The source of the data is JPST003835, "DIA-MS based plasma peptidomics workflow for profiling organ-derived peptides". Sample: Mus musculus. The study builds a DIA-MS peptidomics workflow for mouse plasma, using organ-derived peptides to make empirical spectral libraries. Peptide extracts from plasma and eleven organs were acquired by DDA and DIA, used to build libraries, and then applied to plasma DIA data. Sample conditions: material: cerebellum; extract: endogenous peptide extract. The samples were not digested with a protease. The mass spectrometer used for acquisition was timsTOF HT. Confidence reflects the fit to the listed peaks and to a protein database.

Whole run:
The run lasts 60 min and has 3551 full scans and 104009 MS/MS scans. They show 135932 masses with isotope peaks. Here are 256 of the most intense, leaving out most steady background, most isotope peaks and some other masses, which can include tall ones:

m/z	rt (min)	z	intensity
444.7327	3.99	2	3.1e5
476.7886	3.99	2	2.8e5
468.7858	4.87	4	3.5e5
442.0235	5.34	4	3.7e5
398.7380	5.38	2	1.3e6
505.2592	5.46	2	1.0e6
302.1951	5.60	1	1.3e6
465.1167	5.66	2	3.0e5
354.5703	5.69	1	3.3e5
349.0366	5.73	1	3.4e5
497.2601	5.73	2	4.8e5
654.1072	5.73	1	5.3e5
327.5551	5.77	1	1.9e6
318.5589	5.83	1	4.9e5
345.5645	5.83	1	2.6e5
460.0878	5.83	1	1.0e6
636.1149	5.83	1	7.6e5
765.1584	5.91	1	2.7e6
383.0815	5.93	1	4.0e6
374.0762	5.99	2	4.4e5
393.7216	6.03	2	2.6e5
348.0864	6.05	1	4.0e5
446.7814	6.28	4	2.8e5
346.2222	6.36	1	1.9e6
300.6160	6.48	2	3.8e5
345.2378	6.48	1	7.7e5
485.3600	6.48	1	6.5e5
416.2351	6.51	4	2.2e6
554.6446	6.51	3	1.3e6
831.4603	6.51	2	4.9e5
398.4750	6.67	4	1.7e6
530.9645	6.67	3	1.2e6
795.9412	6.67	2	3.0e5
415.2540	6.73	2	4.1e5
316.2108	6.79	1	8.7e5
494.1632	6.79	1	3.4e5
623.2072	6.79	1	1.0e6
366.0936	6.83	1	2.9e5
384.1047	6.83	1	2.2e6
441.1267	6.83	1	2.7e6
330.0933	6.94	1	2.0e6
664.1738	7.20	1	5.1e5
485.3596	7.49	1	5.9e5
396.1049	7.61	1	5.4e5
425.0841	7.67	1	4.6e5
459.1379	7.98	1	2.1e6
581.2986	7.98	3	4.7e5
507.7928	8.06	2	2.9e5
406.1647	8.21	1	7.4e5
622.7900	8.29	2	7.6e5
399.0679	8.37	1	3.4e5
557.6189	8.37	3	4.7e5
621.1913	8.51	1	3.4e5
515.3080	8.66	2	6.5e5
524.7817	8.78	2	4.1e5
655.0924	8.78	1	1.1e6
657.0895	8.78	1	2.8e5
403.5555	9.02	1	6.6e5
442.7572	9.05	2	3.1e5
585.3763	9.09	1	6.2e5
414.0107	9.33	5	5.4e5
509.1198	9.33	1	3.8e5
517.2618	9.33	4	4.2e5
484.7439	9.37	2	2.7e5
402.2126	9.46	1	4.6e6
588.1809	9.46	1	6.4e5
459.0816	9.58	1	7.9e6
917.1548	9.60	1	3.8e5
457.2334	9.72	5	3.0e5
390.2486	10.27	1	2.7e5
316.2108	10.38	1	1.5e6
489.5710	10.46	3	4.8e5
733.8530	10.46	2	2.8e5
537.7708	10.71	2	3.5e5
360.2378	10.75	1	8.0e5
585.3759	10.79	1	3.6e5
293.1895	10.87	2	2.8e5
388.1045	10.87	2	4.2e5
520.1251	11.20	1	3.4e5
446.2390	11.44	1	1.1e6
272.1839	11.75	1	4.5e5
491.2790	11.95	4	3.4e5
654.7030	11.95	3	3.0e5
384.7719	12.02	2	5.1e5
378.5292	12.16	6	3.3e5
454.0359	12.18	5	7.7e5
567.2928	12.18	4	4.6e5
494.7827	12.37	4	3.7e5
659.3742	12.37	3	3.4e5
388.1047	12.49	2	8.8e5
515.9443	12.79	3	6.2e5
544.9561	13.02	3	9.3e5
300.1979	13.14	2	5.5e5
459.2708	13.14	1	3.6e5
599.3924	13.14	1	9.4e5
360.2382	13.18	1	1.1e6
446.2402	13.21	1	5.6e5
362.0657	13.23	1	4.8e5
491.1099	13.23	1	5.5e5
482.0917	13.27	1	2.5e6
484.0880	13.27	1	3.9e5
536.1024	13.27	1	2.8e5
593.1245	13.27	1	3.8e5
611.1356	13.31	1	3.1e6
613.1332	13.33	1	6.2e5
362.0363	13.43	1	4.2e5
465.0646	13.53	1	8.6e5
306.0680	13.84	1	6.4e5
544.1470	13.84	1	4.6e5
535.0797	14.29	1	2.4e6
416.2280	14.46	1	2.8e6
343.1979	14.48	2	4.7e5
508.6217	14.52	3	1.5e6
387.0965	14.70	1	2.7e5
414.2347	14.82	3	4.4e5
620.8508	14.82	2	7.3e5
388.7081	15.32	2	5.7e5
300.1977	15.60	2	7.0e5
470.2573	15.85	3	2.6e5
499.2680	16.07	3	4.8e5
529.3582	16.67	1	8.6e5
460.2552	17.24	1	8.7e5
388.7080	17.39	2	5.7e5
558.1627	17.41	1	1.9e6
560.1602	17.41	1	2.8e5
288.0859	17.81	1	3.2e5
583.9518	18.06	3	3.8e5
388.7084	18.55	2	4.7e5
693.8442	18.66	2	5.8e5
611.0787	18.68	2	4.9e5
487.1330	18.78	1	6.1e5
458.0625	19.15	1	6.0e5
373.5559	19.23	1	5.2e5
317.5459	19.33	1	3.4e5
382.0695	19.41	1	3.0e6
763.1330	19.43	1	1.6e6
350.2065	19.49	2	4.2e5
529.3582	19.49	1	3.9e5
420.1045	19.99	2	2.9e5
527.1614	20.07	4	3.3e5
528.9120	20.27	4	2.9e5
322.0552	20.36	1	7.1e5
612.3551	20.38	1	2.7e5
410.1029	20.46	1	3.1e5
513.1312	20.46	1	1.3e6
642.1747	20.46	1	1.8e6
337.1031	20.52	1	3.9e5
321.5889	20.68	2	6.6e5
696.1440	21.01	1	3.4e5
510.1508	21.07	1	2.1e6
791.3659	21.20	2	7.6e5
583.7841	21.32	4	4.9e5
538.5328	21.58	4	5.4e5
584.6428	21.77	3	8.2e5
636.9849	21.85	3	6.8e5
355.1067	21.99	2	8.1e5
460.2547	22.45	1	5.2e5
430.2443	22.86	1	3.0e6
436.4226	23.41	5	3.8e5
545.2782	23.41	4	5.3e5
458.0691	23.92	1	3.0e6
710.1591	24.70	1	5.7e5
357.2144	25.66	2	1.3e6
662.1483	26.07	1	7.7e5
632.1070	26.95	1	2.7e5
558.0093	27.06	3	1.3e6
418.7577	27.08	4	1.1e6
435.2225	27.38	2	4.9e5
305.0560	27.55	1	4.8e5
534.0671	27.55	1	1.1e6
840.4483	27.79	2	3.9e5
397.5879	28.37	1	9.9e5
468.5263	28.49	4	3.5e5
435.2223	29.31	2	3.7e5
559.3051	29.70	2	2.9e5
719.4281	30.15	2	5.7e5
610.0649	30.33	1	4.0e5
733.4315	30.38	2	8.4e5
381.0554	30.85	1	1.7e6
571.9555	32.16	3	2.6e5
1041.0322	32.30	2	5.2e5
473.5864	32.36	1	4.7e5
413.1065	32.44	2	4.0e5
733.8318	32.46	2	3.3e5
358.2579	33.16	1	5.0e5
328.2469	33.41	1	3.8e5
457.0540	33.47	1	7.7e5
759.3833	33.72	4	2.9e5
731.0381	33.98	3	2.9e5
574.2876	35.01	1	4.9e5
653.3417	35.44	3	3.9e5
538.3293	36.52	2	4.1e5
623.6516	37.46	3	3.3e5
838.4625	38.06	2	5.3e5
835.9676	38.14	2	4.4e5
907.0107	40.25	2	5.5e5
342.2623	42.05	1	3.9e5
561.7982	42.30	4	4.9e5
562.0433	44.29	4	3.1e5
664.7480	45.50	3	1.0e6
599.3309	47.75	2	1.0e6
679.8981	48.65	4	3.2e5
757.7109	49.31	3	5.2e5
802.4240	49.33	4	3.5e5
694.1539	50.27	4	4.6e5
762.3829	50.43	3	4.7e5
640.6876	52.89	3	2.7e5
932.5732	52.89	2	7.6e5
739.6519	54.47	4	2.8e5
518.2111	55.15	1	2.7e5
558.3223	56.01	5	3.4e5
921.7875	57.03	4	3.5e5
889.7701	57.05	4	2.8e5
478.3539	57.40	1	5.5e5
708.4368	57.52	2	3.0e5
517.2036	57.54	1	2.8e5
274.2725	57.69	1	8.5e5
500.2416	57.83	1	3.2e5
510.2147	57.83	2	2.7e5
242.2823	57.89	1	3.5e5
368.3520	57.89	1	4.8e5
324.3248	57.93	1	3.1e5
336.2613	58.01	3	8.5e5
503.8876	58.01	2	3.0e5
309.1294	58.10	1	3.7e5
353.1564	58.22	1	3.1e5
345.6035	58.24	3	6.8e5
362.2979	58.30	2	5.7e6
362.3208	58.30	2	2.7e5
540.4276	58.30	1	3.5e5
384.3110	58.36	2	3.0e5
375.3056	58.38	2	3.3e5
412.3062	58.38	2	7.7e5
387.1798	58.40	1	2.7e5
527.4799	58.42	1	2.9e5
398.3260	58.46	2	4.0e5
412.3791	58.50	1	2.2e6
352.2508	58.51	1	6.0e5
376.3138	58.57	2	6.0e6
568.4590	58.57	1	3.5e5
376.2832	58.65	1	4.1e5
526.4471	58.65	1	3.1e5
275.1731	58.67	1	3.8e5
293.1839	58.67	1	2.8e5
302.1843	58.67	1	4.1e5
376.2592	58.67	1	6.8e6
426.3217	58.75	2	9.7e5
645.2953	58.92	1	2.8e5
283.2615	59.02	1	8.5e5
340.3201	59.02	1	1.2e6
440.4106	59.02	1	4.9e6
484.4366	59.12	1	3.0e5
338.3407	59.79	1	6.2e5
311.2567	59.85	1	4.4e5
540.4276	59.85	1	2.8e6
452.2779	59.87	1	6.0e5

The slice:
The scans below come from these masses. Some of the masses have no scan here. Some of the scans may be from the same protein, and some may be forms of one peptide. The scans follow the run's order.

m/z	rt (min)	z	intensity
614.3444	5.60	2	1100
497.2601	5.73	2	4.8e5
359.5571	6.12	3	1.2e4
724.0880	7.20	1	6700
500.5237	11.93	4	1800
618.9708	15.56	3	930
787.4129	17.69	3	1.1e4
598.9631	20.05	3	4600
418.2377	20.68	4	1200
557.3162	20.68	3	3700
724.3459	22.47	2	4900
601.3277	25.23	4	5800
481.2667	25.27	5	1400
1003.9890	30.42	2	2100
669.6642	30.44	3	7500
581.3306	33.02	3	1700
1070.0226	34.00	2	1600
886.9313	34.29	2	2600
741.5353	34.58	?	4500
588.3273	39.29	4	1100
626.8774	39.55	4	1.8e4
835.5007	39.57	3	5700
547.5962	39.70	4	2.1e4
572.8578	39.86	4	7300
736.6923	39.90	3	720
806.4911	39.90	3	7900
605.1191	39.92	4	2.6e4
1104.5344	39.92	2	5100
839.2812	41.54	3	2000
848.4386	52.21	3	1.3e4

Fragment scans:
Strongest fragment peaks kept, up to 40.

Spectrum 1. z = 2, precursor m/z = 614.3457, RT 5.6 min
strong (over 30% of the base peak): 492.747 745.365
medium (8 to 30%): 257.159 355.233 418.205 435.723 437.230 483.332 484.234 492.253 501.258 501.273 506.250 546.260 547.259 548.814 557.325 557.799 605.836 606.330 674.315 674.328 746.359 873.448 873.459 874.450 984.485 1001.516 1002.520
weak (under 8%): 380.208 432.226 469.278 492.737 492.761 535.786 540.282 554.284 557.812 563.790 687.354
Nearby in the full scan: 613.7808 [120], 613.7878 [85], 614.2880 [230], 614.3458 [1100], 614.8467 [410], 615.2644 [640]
Interpretation: LLQKAQQERN, 0.99
Source protein: m7GpppX diphosphatase (Dcps, Q9DAR7)
Fragment annotation:
418.205  y3
546.260  y4
674.328  y5
745.365  y6
873.459  y7
437.230  y7^2+
1001.516  y8
501.258  y8^2+
557.799  y9^2+
355.233  b3
483.332  b4
984.485  y8-NH3
492.253  y8-H2O^2+
492.747  y8-NH3^2+
605.836  parent-NH3^2+
257.159  internal-QK

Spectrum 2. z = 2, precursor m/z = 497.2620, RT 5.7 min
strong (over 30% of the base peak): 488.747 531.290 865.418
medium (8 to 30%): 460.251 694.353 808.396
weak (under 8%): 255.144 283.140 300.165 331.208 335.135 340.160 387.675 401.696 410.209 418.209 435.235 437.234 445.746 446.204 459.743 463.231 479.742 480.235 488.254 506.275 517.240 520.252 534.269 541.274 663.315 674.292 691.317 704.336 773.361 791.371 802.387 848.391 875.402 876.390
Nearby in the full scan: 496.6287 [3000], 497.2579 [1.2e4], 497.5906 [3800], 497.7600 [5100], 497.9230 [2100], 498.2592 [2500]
Interpretation: KGNYAERVG, 0.99
Source protein: Histone H2A type 2-A (Hist2h2aa1, Q6GSS7) (or a close relative)
Fragment annotation:
331.208  y3
460.251  y4
531.290  y5
694.353  y6
808.396  y7
865.418  y8
300.165  b3
463.231  b4
534.269  b5
663.315  b6
410.209  b7^2+
459.743  b8^2+
791.371  y7-NH3
848.391  y8-NH3
283.140  b3-NH3
446.204  b4-NH3
517.240  b5-NH3
802.387  b7-NH3
401.696  b7-NH3^2+
435.235  a4
506.275  a5
488.254  parent-H2O^2+
488.747  parent-NH3^2+
335.135  internal-GNY
520.252  internal-YAER

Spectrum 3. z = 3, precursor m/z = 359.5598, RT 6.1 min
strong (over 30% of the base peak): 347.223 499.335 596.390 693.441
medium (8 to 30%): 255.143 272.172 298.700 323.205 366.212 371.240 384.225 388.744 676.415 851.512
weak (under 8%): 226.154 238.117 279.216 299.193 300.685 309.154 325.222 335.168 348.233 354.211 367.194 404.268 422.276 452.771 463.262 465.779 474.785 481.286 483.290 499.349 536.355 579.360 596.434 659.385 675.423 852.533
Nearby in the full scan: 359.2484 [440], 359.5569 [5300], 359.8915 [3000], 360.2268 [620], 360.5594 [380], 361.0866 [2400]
Interpretation: KPGTPPKVPR, 0.99
Source protein: C-type natriuretic peptide (Nppc, Q61839)
Fragment annotation:
272.172  y2
371.240  y3
499.335  y4
596.390  y5
298.700  y5^2+
693.441  y6
347.223  y6^2+
851.512  y8
474.785  y9^2+
226.154  b2
384.225  b4
255.143  y2-NH3
354.211  y3-NH3
579.360  y5-NH3
676.415  y6-NH3
388.744  y7-H2O^2+
465.779  y9-H2O^2+
366.212  b4-H2O
367.194  b4-NH3
463.262  b5-H2O
325.222  internal-PKV
422.276  internal-PPKV

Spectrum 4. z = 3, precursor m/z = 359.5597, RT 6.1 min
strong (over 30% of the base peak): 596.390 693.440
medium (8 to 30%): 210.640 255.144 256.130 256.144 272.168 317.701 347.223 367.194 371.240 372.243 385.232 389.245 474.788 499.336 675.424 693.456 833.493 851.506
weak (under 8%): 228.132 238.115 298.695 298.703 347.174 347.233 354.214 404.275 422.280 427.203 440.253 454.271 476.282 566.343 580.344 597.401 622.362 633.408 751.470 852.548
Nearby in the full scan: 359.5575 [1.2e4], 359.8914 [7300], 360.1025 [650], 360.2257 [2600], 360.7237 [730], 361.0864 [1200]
The same precursor as scan 3 and at about the same time. The peaks in common include scan 3's y3, y4, y5, y5^2+, y6, y6^2+, y8 and y9^2+.
Interpretation: KPGTPPKVPR, 0.99
Source protein: C-type natriuretic peptide (Nppc, Q61839)
Fragment annotation:
272.168  y2
371.240  y3
499.336  y4
596.390  y5
298.695  y5^2+
693.440  y6
347.223  y6^2+
851.506  y8
474.788  y9^2+
255.144  y2-NH3
354.214  y3-NH3
833.493  y8-H2O
367.194  b4-NH3
256.130  internal-PGT

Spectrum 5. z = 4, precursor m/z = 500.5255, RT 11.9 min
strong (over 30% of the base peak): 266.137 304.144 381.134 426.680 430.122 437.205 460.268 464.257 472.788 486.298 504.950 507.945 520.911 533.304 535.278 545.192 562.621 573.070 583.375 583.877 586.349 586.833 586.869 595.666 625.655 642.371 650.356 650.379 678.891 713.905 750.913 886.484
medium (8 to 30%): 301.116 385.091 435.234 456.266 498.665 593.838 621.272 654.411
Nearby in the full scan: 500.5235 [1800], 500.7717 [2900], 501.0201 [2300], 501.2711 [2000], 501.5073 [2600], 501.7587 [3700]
Interpretation: GDKTPGSGGANLKGDRSRLL, 0.90
Source protein: C-type natriuretic peptide (Nppc, Q61839)
Fragment annotation:
472.788  y8^2+
586.349  y10^2+
650.379  y12^2+
678.891  y13^2+
750.913  y15^2+
533.304  y16^3+
713.905  y14-NH3^2+

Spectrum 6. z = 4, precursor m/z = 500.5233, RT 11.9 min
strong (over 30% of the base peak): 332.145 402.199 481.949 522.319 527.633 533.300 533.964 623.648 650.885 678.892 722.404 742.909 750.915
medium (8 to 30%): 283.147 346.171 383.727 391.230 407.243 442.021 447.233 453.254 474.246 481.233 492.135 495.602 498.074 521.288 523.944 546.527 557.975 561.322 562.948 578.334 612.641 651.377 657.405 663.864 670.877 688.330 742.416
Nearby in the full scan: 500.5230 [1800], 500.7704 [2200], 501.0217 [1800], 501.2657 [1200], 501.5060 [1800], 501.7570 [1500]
The same precursor as scan 5 and at about the same time. Recurring here: scan 5's y13^2+, y15^2+ and y16^3+.
Interpretation: GDKTPGSGGANLKGDRSRLL, 0.90
Source protein: C-type natriuretic peptide (Nppc, Q61839)
Fragment annotation:
391.230  y10^3+
678.892  y13^2+
722.404  y14^2+
750.915  y15^2+
533.300  y16^3+
402.199  b4
742.416  y6-NH3
481.233  b5-H2O

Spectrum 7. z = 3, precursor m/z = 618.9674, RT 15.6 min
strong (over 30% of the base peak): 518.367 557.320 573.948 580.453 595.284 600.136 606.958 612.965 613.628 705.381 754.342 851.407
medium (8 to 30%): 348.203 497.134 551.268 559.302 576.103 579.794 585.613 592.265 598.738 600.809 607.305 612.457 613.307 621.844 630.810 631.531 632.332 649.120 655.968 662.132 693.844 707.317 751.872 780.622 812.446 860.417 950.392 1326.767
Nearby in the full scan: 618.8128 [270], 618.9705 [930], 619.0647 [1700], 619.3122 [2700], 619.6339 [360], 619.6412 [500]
Interpretation: HPIFSGQDLQHPPSHGT, 0.60
Source protein: G patch domain-containing protein 8 (Gpatch8, A2A6A1), if the peptide is right
Fragment annotation:
595.284  y6
348.203  b3
630.810  b11^2+
612.965  parent-H2O^3+

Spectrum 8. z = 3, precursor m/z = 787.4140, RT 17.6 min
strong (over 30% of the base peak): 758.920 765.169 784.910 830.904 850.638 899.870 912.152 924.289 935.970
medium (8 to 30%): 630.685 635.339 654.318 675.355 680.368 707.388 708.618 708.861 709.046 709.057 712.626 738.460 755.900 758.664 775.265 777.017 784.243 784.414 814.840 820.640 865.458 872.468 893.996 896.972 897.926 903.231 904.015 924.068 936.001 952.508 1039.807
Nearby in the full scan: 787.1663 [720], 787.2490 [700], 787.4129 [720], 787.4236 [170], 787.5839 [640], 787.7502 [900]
Interpretation: unassigned

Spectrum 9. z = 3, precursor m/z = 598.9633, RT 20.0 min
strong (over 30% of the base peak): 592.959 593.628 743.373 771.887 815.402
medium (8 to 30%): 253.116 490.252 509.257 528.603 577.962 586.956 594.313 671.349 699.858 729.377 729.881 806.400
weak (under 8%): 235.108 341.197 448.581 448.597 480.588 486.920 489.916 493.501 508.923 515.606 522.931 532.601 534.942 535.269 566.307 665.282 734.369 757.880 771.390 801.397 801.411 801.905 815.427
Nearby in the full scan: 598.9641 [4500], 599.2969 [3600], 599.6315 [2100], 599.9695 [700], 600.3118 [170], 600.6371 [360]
Interpretation: GDSSRLSARLSGPGGSGSF, 0.90
Source protein: Alpha-internexin (Ina, P46660)
Fragment annotation:
253.116  y2
665.282  y8
594.313  b12^2+
671.349  b14^2+
699.858  b15^2+
743.373  b16^2+
771.887  b17^2+
815.402  b18^2+
235.108  y2-H2O
734.369  b16-H2O^2+
806.400  b18-H2O^2+
592.959  parent-H2O^3+

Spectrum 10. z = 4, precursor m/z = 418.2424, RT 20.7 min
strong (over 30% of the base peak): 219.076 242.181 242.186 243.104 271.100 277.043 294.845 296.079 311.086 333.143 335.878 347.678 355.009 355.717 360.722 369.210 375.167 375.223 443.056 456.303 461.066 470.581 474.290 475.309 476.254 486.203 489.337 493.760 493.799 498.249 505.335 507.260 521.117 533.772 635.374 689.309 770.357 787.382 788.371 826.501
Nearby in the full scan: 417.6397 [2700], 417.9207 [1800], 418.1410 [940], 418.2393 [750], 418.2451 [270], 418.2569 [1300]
Interpretation: KDMANQVKAPLVLKD, 0.90
Source protein: Parkinson disease protein 7 homolog (Park7, Q99LX0)
Fragment annotation:
375.223  y3
474.290  y4
375.167  b3
787.382  b7
493.760  b9^2+
770.357  b7-NH3
533.772  b10-NH3^2+

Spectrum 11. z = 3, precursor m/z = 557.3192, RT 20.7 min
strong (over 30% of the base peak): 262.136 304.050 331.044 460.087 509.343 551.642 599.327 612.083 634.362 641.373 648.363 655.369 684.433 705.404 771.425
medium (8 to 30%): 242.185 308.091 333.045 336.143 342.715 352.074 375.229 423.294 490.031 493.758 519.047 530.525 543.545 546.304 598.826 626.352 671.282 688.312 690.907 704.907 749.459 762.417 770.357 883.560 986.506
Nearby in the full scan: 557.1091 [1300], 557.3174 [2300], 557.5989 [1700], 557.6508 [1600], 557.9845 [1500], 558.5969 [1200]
Interpretation: KDMANQVKAPLVLKD, 0.99
Source protein: Parkinson disease protein 7 homolog (Park7, Q99LX0)
Fragment annotation:
262.136  y2
375.229  y3
684.433  y6
342.715  y6^2+
883.560  y8
771.425  y14^2+
688.312  b6
986.506  b9
493.758  b9^2+
598.826  b11^2+
648.363  b12^2+
704.907  b13^2+
705.404  y13-NH3^2+
762.417  y14-H2O^2+
671.282  b6-NH3
336.143  b6-NH3^2+
770.357  b7-NH3
551.642  parent-NH3^3+
242.185  internal-LK
423.294  internal-PLVL
599.327  b11^2+ isotope

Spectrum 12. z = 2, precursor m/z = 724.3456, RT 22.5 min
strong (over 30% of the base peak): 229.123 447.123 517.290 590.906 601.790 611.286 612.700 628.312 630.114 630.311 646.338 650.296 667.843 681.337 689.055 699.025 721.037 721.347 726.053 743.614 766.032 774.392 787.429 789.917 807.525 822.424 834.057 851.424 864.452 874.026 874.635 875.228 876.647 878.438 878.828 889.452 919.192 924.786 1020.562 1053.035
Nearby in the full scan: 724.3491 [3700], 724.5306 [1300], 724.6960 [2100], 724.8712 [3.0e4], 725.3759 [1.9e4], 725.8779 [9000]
Interpretation: IDDTDLEEDAALK, 0.75
Source protein: Plasma membrane calcium-transporting ATPase 2 (Atp2b2, Q9R0K7), if the peptide is right
Fragment annotation:
517.290  y5
646.338  y6
229.123  b2

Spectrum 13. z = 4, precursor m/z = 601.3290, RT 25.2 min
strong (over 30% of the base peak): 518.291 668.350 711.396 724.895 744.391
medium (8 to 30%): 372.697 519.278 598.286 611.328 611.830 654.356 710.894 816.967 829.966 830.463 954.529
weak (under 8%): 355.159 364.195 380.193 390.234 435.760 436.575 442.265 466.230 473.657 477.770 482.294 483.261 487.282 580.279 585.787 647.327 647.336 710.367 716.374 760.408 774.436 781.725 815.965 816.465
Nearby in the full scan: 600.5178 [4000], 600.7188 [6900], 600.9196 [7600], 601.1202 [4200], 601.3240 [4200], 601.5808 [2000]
Interpretation: ALRQRPPTDWNLPLPQEKDK, 0.90
Source protein: Synaptic plasticity regulator PANTS (Q3U595)
Fragment annotation:
390.234  y3
519.278  y4
647.336  y5
744.391  y6
372.697  y6^2+
954.529  y8
477.770  y8^2+
518.291  b9^2+
611.328  b10^2+
668.350  b11^2+
724.895  b12^2+
829.966  b14^2+
716.374  b12-NH3^2+
355.159  internal-PQE
598.286  internal-PQEKD
830.463  b14^2+ isotope

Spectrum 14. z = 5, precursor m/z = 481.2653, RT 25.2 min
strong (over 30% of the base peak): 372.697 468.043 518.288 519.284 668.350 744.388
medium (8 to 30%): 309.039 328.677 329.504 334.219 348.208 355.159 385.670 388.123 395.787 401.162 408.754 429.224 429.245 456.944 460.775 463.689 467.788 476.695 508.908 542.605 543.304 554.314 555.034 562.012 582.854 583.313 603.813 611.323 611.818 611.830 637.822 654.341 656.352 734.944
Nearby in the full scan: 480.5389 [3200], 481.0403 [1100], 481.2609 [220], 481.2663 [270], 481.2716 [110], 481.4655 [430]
Same neutral mass as scan 13, in a different charge state and at about the same time. Shared peaks include scan 13's b9^2+, b10^2+, b11^2+, y6 and y6^2+.
Interpretation: ALRQRPPTDWNLPLPQEKDK, 0.90
Source protein: Synaptic plasticity regulator PANTS (Q3U595)
Fragment annotation:
744.388  y6
372.697  y6^2+
429.245  y7^2+
460.775  b8^2+
518.288  b9^2+
611.323  b10^2+
668.350  b11^2+
355.159  internal-PQE

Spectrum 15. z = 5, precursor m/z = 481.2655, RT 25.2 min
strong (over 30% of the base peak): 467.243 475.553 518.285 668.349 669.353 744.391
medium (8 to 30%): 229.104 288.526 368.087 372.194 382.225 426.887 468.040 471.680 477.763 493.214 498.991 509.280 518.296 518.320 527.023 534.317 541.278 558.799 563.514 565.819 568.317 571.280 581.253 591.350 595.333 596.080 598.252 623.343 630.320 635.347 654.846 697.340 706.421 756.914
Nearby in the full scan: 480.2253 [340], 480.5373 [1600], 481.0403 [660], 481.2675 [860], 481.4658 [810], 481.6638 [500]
The same precursor as scan 14 and at about the same time. Shared peaks include scan 14's b9^2+, b11^2+ and y6.
Interpretation: ALRQRPPTDWNLPLPQEKDK, 0.60
Source protein: Synaptic plasticity regulator PANTS (Q3U595), if the peptide is right
Fragment annotation:
744.391  y6
477.763  y8^2+
534.317  y9^2+
518.285  b9^2+
668.349  b11^2+
630.320  y5-NH3
509.280  b9-H2O^2+

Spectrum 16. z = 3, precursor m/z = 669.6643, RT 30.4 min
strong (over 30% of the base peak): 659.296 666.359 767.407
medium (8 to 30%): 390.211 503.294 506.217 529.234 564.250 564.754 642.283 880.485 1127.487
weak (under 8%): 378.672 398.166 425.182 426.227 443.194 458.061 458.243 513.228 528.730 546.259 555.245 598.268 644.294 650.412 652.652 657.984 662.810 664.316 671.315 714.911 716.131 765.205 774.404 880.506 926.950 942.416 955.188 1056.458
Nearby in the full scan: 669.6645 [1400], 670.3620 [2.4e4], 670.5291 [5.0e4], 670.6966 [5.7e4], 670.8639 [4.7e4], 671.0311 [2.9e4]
Interpretation: HPYNFPEGNALTYIRNT, 0.99
Source protein: Polypeptide N-acetylgalactosaminyltransferase 16 (Galnt16, Q9JJ61)
Fragment annotation:
390.211  y3
503.294  y4
666.359  y5
767.407  y6
880.485  y7
659.296  b5
378.672  b6^2+
443.194  b7^2+
942.416  b8
1056.458  b9
528.730  b9^2+
1127.487  b10
564.250  b10^2+
671.315  b12^2+
926.950  y16-NH3^2+
555.245  b10-H2O^2+
662.810  b12-NH3^2+
398.166  internal-PEGN
425.182  internal-YNF
564.754  b10^2+ isotope

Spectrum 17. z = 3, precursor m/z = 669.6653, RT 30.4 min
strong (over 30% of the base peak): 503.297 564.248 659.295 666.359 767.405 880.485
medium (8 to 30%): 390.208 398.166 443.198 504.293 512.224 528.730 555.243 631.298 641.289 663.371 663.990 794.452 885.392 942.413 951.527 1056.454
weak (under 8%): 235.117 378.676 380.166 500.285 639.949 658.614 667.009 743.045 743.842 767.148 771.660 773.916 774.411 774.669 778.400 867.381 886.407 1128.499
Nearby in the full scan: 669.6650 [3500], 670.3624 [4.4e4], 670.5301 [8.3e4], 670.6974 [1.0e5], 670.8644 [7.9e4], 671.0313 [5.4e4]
The same precursor as scan 16 and at about the same time. The peaks in common include that scan's b9, b9^2+, b10^2+, y3, y4, y5, y6 and y7.
Interpretation: HPYNFPEGNALTYIRNT, 0.99
Source protein: Polypeptide N-acetylgalactosaminyltransferase 16 (Galnt16, Q9JJ61)
Fragment annotation:
390.208  y3
503.297  y4
666.359  y5
767.405  y6
880.485  y7
951.527  y8
235.117  b2
512.224  b4
659.295  b5
378.676  b6^2+
885.392  b7
443.198  b7^2+
942.413  b8
1056.454  b9
528.730  b9^2+
564.248  b10^2+
380.166  b3-H2O
641.289  b5-H2O
867.381  b7-H2O
555.243  b10-H2O^2+
743.842  b13-H2O^2+
631.298  a5
663.990  parent-NH3^3+
398.166  internal-PEGN

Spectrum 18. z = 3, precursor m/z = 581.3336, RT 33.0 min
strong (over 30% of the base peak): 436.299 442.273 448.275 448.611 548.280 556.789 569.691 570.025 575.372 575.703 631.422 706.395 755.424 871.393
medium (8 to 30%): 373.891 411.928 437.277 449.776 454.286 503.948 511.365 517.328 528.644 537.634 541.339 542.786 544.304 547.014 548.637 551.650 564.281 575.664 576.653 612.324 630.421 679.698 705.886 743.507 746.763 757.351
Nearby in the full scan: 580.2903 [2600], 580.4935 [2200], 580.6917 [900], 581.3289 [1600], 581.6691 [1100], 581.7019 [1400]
Interpretation: RNDEELNKLLGKVTI, 0.99
Source protein: Histone H2A type 2-A (Hist2h2aa1, Q6GSS7) (or a close relative)
Fragment annotation:
517.328  y5
630.421  y6
743.507  y7
436.299  y8^2+
757.351  b6
871.393  b7
556.789  b9^2+
705.886  b12^2+
755.424  b13^2+
548.280  b9-NH3^2+
575.664  parent-NH3^3+

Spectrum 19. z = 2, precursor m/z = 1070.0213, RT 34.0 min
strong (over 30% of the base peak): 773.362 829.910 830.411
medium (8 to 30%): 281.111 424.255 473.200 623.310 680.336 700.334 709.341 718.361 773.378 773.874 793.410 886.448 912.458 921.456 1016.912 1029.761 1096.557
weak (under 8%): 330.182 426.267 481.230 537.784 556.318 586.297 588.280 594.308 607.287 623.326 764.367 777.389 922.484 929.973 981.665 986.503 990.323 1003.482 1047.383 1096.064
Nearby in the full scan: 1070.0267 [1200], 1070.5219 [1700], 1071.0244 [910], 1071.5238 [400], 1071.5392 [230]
Interpretation: QPAPTQGPPAQGSEAQLISFD, 0.90
Source protein: Hepatocyte growth factor-regulated tyrosine kinase substrate (Hgs, Q99LI8)
Fragment annotation:
281.111  y2
481.230  y4
594.308  y5
793.410  y7
623.310  b6
680.336  b7
777.389  b8

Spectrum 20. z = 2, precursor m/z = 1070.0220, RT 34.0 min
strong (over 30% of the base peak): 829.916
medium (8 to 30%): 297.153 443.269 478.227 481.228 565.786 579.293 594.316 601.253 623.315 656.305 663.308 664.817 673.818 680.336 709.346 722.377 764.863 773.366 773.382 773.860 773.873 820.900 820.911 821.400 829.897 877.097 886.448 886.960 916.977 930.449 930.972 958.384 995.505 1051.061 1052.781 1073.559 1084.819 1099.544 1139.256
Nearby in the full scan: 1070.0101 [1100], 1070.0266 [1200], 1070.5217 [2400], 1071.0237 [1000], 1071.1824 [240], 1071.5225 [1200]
Same precursor as scan 19 and at about the same time. Shared peaks include scan 19's b6, b7, y4 and y5.
Interpretation: QPAPTQGPPAQGSEAQLISFD, 0.90
Source protein: Hepatocyte growth factor-regulated tyrosine kinase substrate (Hgs, Q99LI8)
Fragment annotation:
481.228  y4
594.316  y5
722.377  y6
297.153  b3
623.315  b6
680.336  b7
1073.559  b11
478.227  b5-NH3
663.308  b7-NH3

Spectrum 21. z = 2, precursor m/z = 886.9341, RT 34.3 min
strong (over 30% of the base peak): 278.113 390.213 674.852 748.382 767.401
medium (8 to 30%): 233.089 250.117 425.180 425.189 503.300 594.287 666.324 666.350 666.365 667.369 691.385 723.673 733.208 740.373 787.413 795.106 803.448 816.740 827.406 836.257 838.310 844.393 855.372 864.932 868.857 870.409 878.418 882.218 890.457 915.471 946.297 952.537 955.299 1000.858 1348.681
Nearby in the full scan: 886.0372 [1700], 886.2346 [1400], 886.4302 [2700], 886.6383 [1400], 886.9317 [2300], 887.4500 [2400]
Compared with scan 16, the neutral mass is about 234.12 Da lighter. The peaks in common include that scan's y3, y4, y5 and y6. Shifted by that mass: that scan's b5 to 425.180 (b3 here).
Interpretation: YNFPEGNALTYIRNT, 0.99
Source protein: Polypeptide N-acetylgalactosaminyltransferase 16 (Galnt16, Q9JJ61)
Fragment annotation:
390.213  y3
503.300  y4
666.350  y5
767.401  y6
1348.681  y12
674.852  y12^2+
748.382  y13^2+
278.113  b2
425.180  b3
827.406  b14^2+
666.324  y12-NH3^2+
250.117  a2
878.418  parent-NH3^2+

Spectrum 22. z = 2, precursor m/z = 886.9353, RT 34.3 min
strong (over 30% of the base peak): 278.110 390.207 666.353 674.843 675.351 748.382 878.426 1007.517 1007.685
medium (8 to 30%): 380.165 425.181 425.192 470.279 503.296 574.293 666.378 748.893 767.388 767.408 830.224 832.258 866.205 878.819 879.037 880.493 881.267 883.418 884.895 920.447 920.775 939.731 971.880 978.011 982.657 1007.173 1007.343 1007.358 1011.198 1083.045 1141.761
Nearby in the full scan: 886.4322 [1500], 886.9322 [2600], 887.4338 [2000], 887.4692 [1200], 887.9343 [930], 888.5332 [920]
The same precursor as scan 21 and at about the same time. Recurring here: that scan's b2, b3, y3, y4, y5, y6, y12^2+ and y13^2+.
Interpretation: YNFPEGNALTYIRNT, 0.99
Source protein: Polypeptide N-acetylgalactosaminyltransferase 16 (Galnt16, Q9JJ61)
Fragment annotation:
390.207  y3
503.296  y4
666.353  y5
767.408  y6
880.493  y7
674.843  y12^2+
748.382  y13^2+
278.110  b2
425.181  b3
878.426  parent-NH3^2+
675.351  y12^2+ isotope

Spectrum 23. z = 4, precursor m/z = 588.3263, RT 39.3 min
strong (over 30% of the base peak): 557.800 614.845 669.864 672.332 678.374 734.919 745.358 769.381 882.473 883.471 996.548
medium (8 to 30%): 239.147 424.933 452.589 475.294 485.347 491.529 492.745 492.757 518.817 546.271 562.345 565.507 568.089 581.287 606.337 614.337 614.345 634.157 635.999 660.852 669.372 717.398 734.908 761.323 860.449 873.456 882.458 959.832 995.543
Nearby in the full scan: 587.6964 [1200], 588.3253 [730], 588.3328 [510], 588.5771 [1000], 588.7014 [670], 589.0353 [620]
Relative to scan 1, the neutral mass is about 1122.60 Da heavier. Recurring here: scan 1's y4, y6, y7 and y9^2+.
Interpretation: ALRTDDPLLQLLQKAQQERN, 0.90
Source protein: m7GpppX diphosphatase (Dcps, Q9DAR7)
Fragment annotation:
546.271  y4
745.358  y6
873.456  y7
557.800  y9^2+
614.345  y10^2+
678.374  y11^2+
452.589  y11^3+
734.919  y12^2+
672.332  b6
769.381  b7
882.473  b8
995.543  b9
492.745  y8-NH3^2+
669.372  y11-H2O^2+
669.864  y11-NH3^2+
996.548  y17-H2O^2+
883.471  b8 isotope

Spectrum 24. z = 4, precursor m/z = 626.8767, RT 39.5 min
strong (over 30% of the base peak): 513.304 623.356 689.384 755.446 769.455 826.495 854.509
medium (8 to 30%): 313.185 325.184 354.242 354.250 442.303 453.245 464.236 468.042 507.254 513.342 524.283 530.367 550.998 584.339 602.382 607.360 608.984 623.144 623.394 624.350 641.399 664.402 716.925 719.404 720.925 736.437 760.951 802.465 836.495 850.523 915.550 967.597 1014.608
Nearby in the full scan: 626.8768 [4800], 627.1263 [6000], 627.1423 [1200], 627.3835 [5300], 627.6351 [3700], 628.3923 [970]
Interpretation: KVTIAQGGVLPNIQAVLLPKKTES, 0.99
Source protein: Histone H2A type 2-A (Hist2h2aa1, Q6GSS7) (or a close relative)
Fragment annotation:
464.236  y4
689.384  y6
802.465  y7
915.550  y8
607.360  y11^2+
720.925  y13^2+
769.455  y14^2+
513.304  y14^3+
550.998  y15^3+
442.303  b4
513.342  b5
641.399  b6
755.446  b8
854.509  b9
967.597  b10
623.394  b6-H2O
836.495  b9-H2O
313.185  internal-IAQ
354.250  internal-PKK
453.245  internal-PNIQ
524.283  internal-PNIQA
584.339  internal-PKKTE
623.356  internal-PNIQAV

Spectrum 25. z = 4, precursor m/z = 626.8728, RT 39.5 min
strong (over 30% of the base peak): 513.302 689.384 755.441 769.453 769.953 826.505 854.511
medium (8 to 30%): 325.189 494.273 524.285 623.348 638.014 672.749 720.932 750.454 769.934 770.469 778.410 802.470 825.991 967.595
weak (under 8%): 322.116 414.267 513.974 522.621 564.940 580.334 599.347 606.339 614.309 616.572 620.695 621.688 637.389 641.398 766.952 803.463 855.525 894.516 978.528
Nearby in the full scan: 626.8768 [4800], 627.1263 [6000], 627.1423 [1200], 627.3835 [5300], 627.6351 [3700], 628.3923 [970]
The same precursor as scan 24 and at about the same time. The peaks in common include scan 24's b8, b9, b10, y6, y7, y13^2+, y14^2+ and y14^3+.
Interpretation: KVTIAQGGVLPNIQAVLLPKKTES, 0.90
Source protein: Histone H2A type 2-A (Hist2h2aa1, Q6GSS7) (or a close relative)
Fragment annotation:
689.384  y6
802.470  y7
720.932  y13^2+
769.453  y14^2+
513.302  y14^3+
825.991  y15^2+
641.398  b6
755.441  b8
854.511  b9
967.595  b10
637.389  b13-H2O^2+
325.189  internal-LPN
524.285  internal-PNIQA
623.348  internal-PNIQAV
769.953  y14^2+ isotope

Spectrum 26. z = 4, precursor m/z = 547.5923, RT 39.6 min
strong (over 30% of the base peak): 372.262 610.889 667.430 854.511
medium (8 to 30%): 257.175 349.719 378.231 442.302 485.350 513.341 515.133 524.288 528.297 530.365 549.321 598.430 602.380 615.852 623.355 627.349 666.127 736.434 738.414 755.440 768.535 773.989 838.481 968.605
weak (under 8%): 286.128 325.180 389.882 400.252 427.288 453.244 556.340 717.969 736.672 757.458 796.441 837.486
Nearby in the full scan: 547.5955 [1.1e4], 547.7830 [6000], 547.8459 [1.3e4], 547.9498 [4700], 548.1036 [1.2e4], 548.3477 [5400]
Compared with scan 25, this peptide measures about 317.12 Da lighter. Shared peaks include that scan's b8 and b9. Moved by the same mass, divided by the ion's charge: that scan's y6 to 372.262 (y3 here), y7 to 485.350 (y4 here), y14^2+ to 610.889 (y11^2+ here), y15^2+ to 667.430 (y12^2+ here).
Interpretation: KVTIAQGGVLPNIQAVLLPKK, 0.99
Source protein: Histone H2A type 2-A (Hist2h2aa1, Q6GSS7) (or a close relative)
Fragment annotation:
372.262  y3
485.350  y4
598.430  y5
768.535  y7
610.889  y11^2+
667.430  y12^2+
773.989  y15^2+
442.302  b4
513.341  b5
257.175  b5^2+
349.719  b7^2+
755.440  b8
378.231  b8^2+
854.511  b9
602.380  y11-NH3^2+
738.414  b8-NH3
837.486  b9-NH3
453.244  internal-PNIQ
524.288  internal-PNIQA
623.355  internal-PNIQAV

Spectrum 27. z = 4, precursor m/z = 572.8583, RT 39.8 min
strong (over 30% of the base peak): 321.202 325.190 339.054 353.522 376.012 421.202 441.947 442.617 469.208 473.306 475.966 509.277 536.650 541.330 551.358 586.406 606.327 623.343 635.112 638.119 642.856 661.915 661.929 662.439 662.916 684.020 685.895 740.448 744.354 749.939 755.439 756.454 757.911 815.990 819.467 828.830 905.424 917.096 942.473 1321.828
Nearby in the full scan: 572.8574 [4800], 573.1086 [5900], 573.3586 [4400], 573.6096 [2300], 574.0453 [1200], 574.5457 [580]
Interpretation: KVTIAQGGVLPNIQAVLLPKKT, 0.60
Source protein: Histone H2A type 2-A (Hist2h2aa1, Q6GSS7) (or a close relative), if the peptide is right
Fragment annotation:
473.306  y4
1321.828  y12
321.202  b6^2+
755.439  b8
815.990  y16-NH3^2+

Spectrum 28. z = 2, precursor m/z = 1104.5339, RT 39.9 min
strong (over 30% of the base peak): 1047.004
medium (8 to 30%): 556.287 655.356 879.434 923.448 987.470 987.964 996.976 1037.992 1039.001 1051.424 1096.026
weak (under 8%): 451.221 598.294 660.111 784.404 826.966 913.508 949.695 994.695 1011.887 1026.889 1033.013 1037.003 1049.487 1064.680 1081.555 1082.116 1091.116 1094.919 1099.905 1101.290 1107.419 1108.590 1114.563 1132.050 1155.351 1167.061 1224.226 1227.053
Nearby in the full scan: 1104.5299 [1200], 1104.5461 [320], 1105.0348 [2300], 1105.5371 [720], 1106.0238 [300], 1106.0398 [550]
Interpretation: AGLGAWVEKPTEQDQFSFTP, 0.90
Source protein: Double-stranded RNA-specific editase 1 (Adarb1, Q91ZS8)
Fragment annotation:
451.221  y4
598.294  y5
556.287  b6
655.356  b7
784.404  b8
879.434  b16^2+
1047.004  b19^2+
987.470  b18-H2O^2+
987.964  b18-NH3^2+
1037.992  b19-H2O^2+
1096.026  parent-NH3^2+

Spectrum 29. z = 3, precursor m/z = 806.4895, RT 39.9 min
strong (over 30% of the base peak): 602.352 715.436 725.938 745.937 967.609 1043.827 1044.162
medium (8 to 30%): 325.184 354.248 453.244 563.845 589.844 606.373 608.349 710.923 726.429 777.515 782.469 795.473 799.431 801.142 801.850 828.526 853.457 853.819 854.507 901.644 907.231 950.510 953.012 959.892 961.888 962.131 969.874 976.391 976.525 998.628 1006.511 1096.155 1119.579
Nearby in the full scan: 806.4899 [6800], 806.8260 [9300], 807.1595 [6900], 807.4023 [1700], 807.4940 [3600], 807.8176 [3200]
Compared with scan 25, this peptide measures about 87.02 Da lighter. Recurring here: scan 25's b9 and b10. Shifted by that mass, divided by the ion's charge: that scan's y14^2+ to 725.938 (y13^2+ here), y15^2+ to 782.469 (y14^2+ here).
Interpretation: KVTIAQGGVLPNIQAVLLPKKTE, 0.90
Source protein: Histone H2A type 2-A (Hist2h2aa1, Q6GSS7) (or a close relative)
Fragment annotation:
602.352  y5
715.436  y6
828.526  y7
998.628  y9
563.845  y10^2+
725.938  y13^2+
782.469  y14^2+
854.507  b9
967.609  b10
589.844  b12^2+
745.937  b15^2+
795.473  b16^2+
354.248  internal-PKK
453.244  internal-PNIQ

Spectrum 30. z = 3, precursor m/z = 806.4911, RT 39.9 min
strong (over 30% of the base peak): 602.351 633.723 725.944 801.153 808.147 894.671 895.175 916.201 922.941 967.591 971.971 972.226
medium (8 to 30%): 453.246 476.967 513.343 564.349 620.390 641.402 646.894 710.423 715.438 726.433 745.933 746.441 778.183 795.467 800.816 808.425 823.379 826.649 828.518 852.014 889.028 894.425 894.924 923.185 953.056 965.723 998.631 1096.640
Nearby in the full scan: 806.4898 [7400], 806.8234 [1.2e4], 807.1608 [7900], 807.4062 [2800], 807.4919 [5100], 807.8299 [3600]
The same precursor as scan 29 and at about the same time. Shared peaks include that scan's b10, b15^2+, b16^2+, y5, y6, y7, y9 and y13^2+.
Interpretation: KVTIAQGGVLPNIQAVLLPKKTE, 0.90
Source protein: Histone H2A type 2-A (Hist2h2aa1, Q6GSS7) (or a close relative)
Fragment annotation:
602.351  y5
715.438  y6
828.518  y7
998.631  y9
620.390  y11^2+
725.944  y13^2+
889.028  y17^2+
953.056  y18^2+
513.343  b5
641.402  b6
967.591  b10
710.423  b14^2+
745.933  b15^2+
795.467  b16^2+
852.014  b17^2+
800.816  parent-NH3^3+
453.246  internal-PNIQ
746.441  b15^2+ isotope
801.153  parent-NH3^3+ isotope

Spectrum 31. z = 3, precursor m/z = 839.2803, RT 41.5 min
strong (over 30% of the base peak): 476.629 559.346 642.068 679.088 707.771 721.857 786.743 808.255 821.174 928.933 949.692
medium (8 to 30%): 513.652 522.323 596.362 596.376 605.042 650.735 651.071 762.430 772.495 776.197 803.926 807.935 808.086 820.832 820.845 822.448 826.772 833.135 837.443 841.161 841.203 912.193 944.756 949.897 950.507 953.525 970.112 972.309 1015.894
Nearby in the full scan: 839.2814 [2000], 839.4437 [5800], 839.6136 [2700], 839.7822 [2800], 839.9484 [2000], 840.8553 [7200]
Interpretation: no confident match

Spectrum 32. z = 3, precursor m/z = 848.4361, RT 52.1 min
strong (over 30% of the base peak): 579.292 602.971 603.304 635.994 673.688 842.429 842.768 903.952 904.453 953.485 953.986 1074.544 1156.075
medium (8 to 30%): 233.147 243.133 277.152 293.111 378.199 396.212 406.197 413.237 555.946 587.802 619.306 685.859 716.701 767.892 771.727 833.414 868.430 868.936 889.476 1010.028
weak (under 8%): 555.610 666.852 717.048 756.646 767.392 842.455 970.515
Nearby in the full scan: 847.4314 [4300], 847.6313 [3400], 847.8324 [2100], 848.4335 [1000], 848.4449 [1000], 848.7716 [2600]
Interpretation: KGNYAERVGAGAPVYMAAVLEYLT, 0.90
Source protein: Histone H2A type 2-A (Hist2h2aa1, Q6GSS7) (or a close relative)
Fragment annotation:
233.147  y2
396.212  y3
587.802  b12^2+
685.859  b14^2+
767.392  b15^2+
868.430  b17^2+
903.952  b18^2+
953.485  b19^2+
1010.028  b20^2+
1074.544  b21^2+
1156.075  b22^2+
378.199  y3-H2O
579.292  b12-NH3^2+
842.429  parent-H2O^3+
842.768  parent-NH3^3+
243.133  internal-LE
277.152  internal-YL
293.111  internal-EY
406.197  internal-LEY
413.237  internal-AVLE
767.892  b15^2+ isotope
868.936  b17^2+ isotope
904.453  b18^2+ isotope
953.986  b19^2+ isotope

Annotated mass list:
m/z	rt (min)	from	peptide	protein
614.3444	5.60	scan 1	LLQKAQQERN	Dcps
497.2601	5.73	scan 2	KGNYAERVG	Hist2h2aa1 (or a close relative)
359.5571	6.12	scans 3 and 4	KPGTPPKVPR	Nppc
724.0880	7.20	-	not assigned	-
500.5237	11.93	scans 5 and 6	GDKTPGSGGANLKGDRSRLL	Nppc
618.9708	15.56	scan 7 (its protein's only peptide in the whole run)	HPIFSGQDLQHPPSHGT (uncertain)	Gpatch8, if the peptide is right (rests on one peptide)
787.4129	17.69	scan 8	not assigned	-
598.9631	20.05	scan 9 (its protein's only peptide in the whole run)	GDSSRLSARLSGPGGSGSF	Ina (rests on one peptide)
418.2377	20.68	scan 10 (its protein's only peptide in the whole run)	KDMANQVKAPLVLKD	Park7 (rests on one peptide)
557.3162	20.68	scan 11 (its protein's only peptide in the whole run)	KDMANQVKAPLVLKD	Park7 (rests on one peptide)
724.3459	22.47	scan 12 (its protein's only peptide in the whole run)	IDDTDLEEDAALK (uncertain)	Atp2b2, if the peptide is right (rests on one peptide)
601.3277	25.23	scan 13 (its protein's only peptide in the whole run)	ALRQRPPTDWNLPLPQEKDK	Synaptic plasticity regulator PANTS (Q3U595) (rests on one peptide)
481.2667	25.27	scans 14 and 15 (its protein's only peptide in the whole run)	ALRQRPPTDWNLPLPQEKDK	Synaptic plasticity regulator PANTS (Q3U595) (rests on one peptide)
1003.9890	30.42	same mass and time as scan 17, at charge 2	HPYNFPEGNALTYIRNT	Galnt16
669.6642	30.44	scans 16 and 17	HPYNFPEGNALTYIRNT	Galnt16
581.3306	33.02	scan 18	RNDEELNKLLGKVTI	Hist2h2aa1 (or a close relative)
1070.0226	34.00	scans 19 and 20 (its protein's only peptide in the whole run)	QPAPTQGPPAQGSEAQLISFD	Hgs (rests on one peptide)
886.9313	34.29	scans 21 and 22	YNFPEGNALTYIRNT	Galnt16
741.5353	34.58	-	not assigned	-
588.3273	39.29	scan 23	ALRTDDPLLQLLQKAQQERN	Dcps
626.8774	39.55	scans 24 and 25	KVTIAQGGVLPNIQAVLLPKKTES	Hist2h2aa1 (or a close relative)
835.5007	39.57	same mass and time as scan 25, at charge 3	KVTIAQGGVLPNIQAVLLPKKTES	Hist2h2aa1 (or a close relative)
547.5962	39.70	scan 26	KVTIAQGGVLPNIQAVLLPKK	Hist2h2aa1 (or a close relative)
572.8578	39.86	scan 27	KVTIAQGGVLPNIQAVLLPKKT (uncertain)	Hist2h2aa1 (or a close relative), if the peptide is right
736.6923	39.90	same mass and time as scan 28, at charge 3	AGLGAWVEKPTEQDQFSFTP	Adarb1
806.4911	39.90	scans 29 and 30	KVTIAQGGVLPNIQAVLLPKKTE	Hist2h2aa1 (or a close relative)
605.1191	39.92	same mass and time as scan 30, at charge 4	KVTIAQGGVLPNIQAVLLPKKTE	Hist2h2aa1 (or a close relative)
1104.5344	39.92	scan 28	AGLGAWVEKPTEQDQFSFTP	Adarb1
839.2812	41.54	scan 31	not assigned	-
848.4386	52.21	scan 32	KGNYAERVGAGAPVYMAAVLEYLT	Hist2h2aa1 (or a close relative)

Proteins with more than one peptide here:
- Scans 1 and 23: 2 peptides of m7GpppX diphosphatase (Dcps, Q9DAR7). These scans cover residues 319-338 of its 338 residues.
- Scans 2, 18, 24, 25, 26, 29, 30 and 32: 6 peptides of Histone H2A type 2-A (Hist2h2aa1, Q6GSS7). These scans cover residues 37-60 and 89-123 of its 130 residues. Each could also come from a close relative. Scan 27 may belong here too.
- Scans 3, 4, 5 and 6: 2 peptides of C-type natriuretic peptide (Nppc, Q61839). These scans cover residues 24-33 and 53-72 of its 126 residues.
- Scans 16, 17, 21 and 22: 2 peptides of Polypeptide N-acetylgalactosaminyltransferase 16 (Galnt16, Q9JJ61). These scans cover residues 351-367 of its 558 residues.